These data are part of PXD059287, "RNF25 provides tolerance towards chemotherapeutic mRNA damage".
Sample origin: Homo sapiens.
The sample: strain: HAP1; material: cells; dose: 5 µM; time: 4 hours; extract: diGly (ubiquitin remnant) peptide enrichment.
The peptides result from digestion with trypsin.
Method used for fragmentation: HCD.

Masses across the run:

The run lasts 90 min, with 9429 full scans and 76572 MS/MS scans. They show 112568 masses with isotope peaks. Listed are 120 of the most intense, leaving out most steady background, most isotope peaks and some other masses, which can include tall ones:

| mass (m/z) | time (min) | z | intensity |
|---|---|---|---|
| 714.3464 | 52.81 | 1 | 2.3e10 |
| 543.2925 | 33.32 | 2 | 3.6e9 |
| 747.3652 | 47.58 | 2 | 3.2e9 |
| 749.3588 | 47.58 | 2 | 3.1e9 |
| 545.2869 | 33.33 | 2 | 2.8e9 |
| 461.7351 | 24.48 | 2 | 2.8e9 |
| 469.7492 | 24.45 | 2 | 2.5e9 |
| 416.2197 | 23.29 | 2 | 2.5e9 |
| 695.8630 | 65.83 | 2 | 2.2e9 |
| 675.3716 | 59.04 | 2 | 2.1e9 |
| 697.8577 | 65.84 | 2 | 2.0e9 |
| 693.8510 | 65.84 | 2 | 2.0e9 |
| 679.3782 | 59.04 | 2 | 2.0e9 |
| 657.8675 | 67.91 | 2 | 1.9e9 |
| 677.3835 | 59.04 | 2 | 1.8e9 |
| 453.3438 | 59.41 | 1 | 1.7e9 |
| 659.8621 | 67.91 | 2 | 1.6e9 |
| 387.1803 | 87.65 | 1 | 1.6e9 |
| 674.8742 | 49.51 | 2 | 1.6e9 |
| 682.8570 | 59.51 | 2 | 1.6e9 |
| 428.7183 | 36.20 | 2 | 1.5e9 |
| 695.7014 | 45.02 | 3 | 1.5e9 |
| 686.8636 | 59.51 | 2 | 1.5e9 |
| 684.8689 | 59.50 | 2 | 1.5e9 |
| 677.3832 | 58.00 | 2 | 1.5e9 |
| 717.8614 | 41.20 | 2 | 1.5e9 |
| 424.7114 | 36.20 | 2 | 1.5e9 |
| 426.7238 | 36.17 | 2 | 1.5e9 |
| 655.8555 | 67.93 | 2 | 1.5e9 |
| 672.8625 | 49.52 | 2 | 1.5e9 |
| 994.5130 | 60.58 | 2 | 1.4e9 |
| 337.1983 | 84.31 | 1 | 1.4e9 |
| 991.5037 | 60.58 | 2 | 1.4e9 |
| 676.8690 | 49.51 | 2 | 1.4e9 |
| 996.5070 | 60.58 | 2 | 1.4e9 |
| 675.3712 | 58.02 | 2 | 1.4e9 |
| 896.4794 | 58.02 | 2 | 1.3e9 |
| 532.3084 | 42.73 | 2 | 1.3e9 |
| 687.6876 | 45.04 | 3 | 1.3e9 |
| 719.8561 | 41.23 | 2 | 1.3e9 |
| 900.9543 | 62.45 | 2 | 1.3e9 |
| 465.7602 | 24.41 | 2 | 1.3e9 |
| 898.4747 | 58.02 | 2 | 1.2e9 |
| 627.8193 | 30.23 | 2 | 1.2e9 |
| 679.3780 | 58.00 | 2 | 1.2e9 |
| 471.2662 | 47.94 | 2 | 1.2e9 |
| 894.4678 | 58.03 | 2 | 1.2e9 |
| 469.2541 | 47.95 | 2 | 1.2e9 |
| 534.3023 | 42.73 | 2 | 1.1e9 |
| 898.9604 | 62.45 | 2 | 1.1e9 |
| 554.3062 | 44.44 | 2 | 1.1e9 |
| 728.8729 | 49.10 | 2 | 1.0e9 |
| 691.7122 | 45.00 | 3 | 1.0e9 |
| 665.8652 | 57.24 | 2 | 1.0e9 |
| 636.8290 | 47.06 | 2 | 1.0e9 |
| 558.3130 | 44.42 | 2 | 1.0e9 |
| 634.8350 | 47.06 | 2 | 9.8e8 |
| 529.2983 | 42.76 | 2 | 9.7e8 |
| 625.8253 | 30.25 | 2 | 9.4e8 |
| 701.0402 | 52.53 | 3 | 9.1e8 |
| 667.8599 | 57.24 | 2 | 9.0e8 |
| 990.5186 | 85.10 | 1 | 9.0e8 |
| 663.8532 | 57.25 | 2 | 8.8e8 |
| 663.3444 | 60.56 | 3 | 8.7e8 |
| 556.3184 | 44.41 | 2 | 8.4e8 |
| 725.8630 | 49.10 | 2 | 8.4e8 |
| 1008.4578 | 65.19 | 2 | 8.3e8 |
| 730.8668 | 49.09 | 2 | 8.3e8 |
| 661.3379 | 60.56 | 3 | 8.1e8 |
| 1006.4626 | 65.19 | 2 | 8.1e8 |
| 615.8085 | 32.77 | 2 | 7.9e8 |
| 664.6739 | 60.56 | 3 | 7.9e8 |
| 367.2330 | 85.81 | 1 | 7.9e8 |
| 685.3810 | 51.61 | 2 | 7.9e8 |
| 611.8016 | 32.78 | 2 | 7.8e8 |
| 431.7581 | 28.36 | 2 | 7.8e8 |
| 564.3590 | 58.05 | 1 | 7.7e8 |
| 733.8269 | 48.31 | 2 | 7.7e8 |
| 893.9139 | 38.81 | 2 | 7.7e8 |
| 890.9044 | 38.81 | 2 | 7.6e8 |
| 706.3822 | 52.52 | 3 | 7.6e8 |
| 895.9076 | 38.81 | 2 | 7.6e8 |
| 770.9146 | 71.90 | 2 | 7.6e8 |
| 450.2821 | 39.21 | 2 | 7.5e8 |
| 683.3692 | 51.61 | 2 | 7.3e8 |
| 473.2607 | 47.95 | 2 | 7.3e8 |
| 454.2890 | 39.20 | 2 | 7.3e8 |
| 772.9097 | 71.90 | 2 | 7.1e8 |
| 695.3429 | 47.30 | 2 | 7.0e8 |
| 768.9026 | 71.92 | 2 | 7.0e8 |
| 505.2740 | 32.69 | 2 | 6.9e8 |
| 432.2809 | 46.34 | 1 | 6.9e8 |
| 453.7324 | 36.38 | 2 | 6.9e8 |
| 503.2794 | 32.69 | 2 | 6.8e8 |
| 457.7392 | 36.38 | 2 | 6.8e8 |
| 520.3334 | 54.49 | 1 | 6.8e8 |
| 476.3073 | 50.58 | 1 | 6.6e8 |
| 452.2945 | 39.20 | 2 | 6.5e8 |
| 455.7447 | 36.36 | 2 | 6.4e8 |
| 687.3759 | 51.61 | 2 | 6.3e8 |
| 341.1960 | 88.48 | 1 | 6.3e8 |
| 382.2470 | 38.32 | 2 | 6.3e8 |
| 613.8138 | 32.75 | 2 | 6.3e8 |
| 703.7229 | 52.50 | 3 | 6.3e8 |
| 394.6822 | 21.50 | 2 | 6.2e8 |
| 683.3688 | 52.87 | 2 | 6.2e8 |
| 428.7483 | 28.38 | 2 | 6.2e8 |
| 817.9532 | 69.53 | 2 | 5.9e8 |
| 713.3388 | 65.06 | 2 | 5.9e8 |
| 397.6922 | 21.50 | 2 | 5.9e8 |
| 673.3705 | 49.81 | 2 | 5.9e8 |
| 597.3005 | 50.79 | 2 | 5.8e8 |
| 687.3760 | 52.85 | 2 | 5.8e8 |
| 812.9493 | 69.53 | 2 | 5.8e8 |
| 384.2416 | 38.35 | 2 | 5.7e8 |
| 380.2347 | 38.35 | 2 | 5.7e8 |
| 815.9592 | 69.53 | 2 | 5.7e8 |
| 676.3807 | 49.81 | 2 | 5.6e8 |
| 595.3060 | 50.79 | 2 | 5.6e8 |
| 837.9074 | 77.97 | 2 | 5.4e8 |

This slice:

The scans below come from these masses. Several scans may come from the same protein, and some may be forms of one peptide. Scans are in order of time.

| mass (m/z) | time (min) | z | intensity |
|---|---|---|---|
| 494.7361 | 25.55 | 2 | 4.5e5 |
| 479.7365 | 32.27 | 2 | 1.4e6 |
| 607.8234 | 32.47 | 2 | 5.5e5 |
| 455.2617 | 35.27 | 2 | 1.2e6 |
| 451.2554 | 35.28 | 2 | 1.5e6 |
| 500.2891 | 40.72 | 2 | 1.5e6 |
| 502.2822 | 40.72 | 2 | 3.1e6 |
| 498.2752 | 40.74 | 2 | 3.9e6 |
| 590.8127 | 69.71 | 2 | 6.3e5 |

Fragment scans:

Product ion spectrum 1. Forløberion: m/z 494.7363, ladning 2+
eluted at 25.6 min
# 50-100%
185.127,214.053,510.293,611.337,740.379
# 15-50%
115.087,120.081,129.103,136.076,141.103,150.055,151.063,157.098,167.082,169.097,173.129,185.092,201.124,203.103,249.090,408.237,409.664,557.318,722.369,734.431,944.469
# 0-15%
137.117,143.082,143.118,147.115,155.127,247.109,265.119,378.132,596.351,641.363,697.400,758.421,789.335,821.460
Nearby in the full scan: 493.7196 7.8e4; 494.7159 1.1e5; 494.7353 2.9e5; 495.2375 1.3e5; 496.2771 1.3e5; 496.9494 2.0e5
Best match: TM[+15.9949]ETPLDR[+10.0083]
Match confidence: 0.99
Source protein: Protocadherin-9 (PCDH9, Q9HC56)
Annotated peaks: 185.092 b2-CH4SO | 185.127 y1 | 249.090 b2 | 378.132 b3 | 510.293 y4 | 611.337 y5 | 722.369 y6-H2O | 740.379 y6

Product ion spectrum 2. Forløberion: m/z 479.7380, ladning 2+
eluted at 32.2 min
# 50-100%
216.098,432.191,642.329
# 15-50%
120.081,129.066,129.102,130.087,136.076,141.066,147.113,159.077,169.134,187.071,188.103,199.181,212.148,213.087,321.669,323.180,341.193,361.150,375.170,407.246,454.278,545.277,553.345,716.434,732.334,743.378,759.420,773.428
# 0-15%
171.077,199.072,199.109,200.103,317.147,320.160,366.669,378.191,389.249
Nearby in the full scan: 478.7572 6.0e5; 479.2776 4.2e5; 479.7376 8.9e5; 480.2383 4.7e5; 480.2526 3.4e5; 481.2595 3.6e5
Best match: TNTPIGC[+125.0477]K
Match confidence: 0.90
Source protein: Microtubule-associated tumor suppressor 1 (MTUS1, Q9ULD2)
Annotated peaks: 129.102 y1-H2O | 130.087 y1-NH3 | 147.113 y1 | 188.103 a2 | 199.072 b2-NH3 | 199.109 internal TP | 216.098 b2 | 317.147 b3 | 321.669 y5++ | 375.170 y2 | 432.191 y3 | 545.277 y4 | 642.329 y5 | 743.378 y6

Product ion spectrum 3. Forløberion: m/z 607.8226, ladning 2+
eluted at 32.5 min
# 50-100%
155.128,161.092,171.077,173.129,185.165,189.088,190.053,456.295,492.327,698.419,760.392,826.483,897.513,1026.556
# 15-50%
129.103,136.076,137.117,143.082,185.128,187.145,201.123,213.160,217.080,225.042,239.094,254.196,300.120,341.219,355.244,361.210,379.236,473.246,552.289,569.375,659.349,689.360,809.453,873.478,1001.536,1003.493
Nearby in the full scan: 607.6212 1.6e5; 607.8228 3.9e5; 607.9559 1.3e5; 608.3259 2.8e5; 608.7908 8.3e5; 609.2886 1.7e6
Best match: TSEAQELTTVK[+8.0142]
Match confidence: 0.99
Source protein: WD repeat-containing protein 17 (WDR17, Q8IZU2)
Annotated peaks: 137.117 y1-H2O | 155.128 y1 | 161.092 a2 | 171.077 b2-H2O | 173.129 internal TV-CO | 189.088 b2 | 201.123 internal TV | 217.080 internal SE | 254.196 y2 | 300.120 b3-H2O | 355.244 y3 | 456.295 y4 | 569.375 y5 | 698.419 y6 | 809.453 y7-NH3 | 826.483 y7 | 897.513 y8 | 1026.556 y9

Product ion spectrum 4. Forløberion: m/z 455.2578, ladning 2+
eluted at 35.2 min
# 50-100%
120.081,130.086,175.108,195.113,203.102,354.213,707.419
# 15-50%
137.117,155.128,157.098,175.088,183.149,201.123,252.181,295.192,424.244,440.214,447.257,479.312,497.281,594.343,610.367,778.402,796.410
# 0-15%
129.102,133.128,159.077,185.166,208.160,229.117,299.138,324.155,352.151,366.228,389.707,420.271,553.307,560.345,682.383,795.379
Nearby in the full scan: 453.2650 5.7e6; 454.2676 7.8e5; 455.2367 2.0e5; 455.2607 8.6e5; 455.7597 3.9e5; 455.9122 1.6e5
Best match: TTPIDNLK[+8.0142]
Match confidence: 0.90
Source protein: WD repeat-containing protein 17 (WDR17, Q8IZU2)
Annotated peaks: 137.117 y1-H2O | 155.128 y1 | 175.108 a2 | 203.102 b2 | 354.213 y6++ | 440.214 internal PIDN | 497.281 y4 | 610.367 y5 | 707.419 y6

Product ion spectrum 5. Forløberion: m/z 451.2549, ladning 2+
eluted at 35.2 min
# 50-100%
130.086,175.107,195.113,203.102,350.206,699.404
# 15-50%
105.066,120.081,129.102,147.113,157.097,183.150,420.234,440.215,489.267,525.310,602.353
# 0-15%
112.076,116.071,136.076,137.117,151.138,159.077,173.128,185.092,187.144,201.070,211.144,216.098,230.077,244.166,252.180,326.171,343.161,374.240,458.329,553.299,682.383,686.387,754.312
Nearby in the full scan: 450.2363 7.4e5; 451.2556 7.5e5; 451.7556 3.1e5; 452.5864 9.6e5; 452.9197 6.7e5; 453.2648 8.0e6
Relative to scan 4, this peptide measures about 8.01 Da lighter. The peaks in common include scan 4's b2. Moved by the same mass, divided by the ion's charge: scan 4's y4 to 489.267, y5 to 602.353, y6 to 699.404, y6++ to 350.206.
Best match: TTPIDNLK
Match confidence: 0.99
Source protein: WD repeat-containing protein 17 (WDR17, Q8IZU2)
Annotated peaks: 129.102 y1-H2O | 130.086 y1-NH3 | 147.113 y1 | 175.107 a2 | 183.150 internal PI-CO | 185.092 b2-H2O | 203.102 b2 | 211.144 internal PI | 230.077 internal DN | 326.171 internal PID | 343.161 internal IDN | 350.206 y6++ | 374.240 y3 | 440.215 internal PIDN | 489.267 y4 | 553.299 internal PIDNL | 602.353 y5 | 682.383 y6-NH3 | 699.404 y6

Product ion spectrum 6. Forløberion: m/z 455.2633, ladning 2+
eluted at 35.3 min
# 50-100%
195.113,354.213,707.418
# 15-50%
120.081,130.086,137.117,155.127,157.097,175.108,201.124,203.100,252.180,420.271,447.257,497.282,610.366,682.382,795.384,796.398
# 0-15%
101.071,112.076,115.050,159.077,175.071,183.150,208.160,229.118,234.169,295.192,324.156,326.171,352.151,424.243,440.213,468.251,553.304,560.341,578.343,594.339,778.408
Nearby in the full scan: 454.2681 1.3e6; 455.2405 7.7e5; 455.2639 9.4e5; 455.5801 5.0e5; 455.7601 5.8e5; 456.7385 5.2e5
The same precursor as scan 4 and at about the same time. Recurring here: that scan's b2, y1, y4, y5, y6 and y6++.
Best match: TTPIDNLK[+8.0142]
Match confidence: 0.98
Source protein: WD repeat-containing protein 17 (WDR17, Q8IZU2)
Annotated peaks: 137.117 y1-H2O | 155.127 y1 | 175.108 a2 | 203.100 b2 | 326.171 internal PID | 354.213 y6++ | 440.213 internal PIDN | 497.282 y4 | 610.366 y5 | 707.418 y6

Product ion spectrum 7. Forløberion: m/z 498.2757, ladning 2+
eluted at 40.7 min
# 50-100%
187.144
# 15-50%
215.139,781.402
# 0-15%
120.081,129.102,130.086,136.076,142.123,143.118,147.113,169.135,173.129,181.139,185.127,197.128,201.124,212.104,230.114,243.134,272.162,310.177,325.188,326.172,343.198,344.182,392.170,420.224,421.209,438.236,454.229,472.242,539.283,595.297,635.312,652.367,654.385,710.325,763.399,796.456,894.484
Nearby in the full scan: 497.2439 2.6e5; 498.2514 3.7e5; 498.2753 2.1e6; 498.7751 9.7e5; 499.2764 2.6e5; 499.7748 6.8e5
Best match: TLELTQYK
Match confidence: 0.99
Source protein: Microtubule-associated tumor suppressor 1 (MTUS1, Q9ULD2)
Annotated peaks: 129.102 y1-H2O | 130.086 y1-NH3 | 136.076 Y immonium | 147.113 y1 | 187.144 a2 | 197.128 b2-H2O | 212.104 internal TQ-H2O | 215.139 b2 | 230.114 internal TQ | 243.134 internal LE | 310.177 y2 | 325.188 internal LTQ-H2O | 326.172 b3-H2O | 343.198 internal LTQ | 344.182 b3 | 420.224 y3-H2O | 421.209 y3-NH3 | 438.236 y3 | 472.242 internal ELTQ | 539.283 y4 | 652.367 y5 | 763.399 y6-H2O | 781.402 y6

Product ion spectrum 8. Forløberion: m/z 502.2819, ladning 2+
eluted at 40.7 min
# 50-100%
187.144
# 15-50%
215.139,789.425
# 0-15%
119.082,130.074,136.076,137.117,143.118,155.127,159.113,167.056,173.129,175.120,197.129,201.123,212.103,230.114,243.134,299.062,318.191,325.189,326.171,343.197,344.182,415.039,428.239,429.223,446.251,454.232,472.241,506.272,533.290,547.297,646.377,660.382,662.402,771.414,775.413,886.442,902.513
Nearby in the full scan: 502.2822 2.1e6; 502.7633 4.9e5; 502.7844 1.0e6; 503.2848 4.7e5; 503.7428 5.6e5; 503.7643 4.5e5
Against scan 7, this peptide measures about 8.01 Da heavier. The peaks in common include that scan's b2 and b3. Moved by the same mass: scan 7's y1 to 155.127, y2 to 318.191, y3 to 446.251, y4 to 547.297, y5 to 660.382.
Best match: TLELTQYK[+8.0142]
Match confidence: 0.99
Source protein: Microtubule-associated tumor suppressor 1 (MTUS1, Q9ULD2)
Annotated peaks: 136.076 Y immonium | 137.117 y1-H2O | 155.127 y1 | 187.144 a2 | 197.129 b2-H2O | 212.103 internal TQ-H2O | 215.139 b2 | 230.114 internal TQ | 243.134 internal LE | 318.191 y2 | 325.189 internal LTQ-H2O | 326.171 b3-H2O | 343.197 internal LTQ | 344.182 b3 | 428.239 y3-H2O | 429.223 y3-NH3 | 446.251 y3 | 472.241 internal ELTQ | 547.297 y4 | 660.382 y5 | 771.414 y6-H2O | 789.425 y6 | 902.513 y7

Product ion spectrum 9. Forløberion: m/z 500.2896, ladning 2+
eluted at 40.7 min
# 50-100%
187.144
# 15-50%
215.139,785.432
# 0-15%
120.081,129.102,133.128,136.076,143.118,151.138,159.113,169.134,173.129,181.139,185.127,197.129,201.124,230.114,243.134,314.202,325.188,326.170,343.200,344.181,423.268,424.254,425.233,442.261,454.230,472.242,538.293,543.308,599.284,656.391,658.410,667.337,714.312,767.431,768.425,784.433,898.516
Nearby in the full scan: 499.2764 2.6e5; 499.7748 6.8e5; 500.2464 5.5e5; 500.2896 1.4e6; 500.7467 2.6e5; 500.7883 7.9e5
Compared with scan 7, the neutral mass is about 4.03 Da heavier. The peaks in common include that scan's b2 and b3. Shifted by that mass: scan 7's y1 to 151.138, y2 to 314.202, y3 to 442.261, y4 to 543.308, y5 to 656.391.
Best match: TLELTQYK[+4.0251]
Match confidence: 0.99
Source protein: Microtubule-associated tumor suppressor 1 (MTUS1, Q9ULD2)
Annotated peaks: 133.128 y1-H2O | 136.076 Y immonium | 151.138 y1 | 187.144 a2 | 197.129 b2-H2O | 215.139 b2 | 230.114 internal TQ | 243.134 internal LE | 314.202 y2 | 325.188 internal LTQ-H2O | 326.170 b3-H2O | 343.200 internal LTQ | 344.181 b3 | 425.233 y3-NH3 | 442.261 y3 | 472.242 internal ELTQ | 543.308 y4 | 656.391 y5 | 767.431 y6-H2O | 785.432 y6 | 898.516 y7

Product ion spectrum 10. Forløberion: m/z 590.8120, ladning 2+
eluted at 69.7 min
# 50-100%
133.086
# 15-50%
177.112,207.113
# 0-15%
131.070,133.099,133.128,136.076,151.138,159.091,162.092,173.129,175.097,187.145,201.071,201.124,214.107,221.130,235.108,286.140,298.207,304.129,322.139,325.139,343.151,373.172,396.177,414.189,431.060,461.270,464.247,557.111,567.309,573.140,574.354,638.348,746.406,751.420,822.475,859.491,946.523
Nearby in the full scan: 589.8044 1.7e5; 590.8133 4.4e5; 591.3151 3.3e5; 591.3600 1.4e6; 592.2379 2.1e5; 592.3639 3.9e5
Best match: SFSLGDIYFK[+4.0251]
Match confidence: 0.99
Source protein: Cation-independent mannose-6-phosphate receptor (IGF2R, P11717)
Annotated peaks: 133.128 y1-H2O | 136.076 Y immonium | 151.138 y1 | 207.113 a2 | 235.108 b2 | 286.140 internal LGD | 298.207 y2 | 304.129 b3-H2O | 322.139 b3 | 373.172 internal SLGD | 461.270 y3 | 574.354 y4 | 746.406 y6 | 859.491 y7 | 946.523 y8

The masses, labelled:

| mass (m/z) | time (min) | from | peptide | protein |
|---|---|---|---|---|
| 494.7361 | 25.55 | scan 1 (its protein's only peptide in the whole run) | TM[+15.9949]ETPLDR[+10.0083] | PCDH9 (rests on one peptide) |
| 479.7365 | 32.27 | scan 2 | TNTPIGC[+125.0477]K | MTUS1 |
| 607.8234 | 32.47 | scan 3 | TSEAQELTTVK[+8.0142] | WDR17 |
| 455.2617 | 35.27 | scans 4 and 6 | TTPIDNLK[+8.0142] | WDR17 |
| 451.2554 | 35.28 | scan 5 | TTPIDNLK | WDR17 |
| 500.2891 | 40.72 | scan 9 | TLELTQYK[+4.0251] | MTUS1 |
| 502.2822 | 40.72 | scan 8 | TLELTQYK[+8.0142] | MTUS1 |
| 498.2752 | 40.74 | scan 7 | TLELTQYK | MTUS1 |
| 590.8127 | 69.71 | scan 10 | SFSLGDIYFK[+4.0251] | IGF2R |

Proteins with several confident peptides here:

- Scans 2, 7, 8 and 9: 2 peptides of Microtubule-associated tumor suppressor 1 (MTUS1, Q9ULD2). These scans cover residues 486-493 and 902-909 of its 1270 residues.
- Scans 3, 4, 5 and 6: 2 peptides of WD repeat-containing protein 17 (WDR17, Q8IZU2). These scans cover residues 302-309 and 792-802 of its 1322 residues.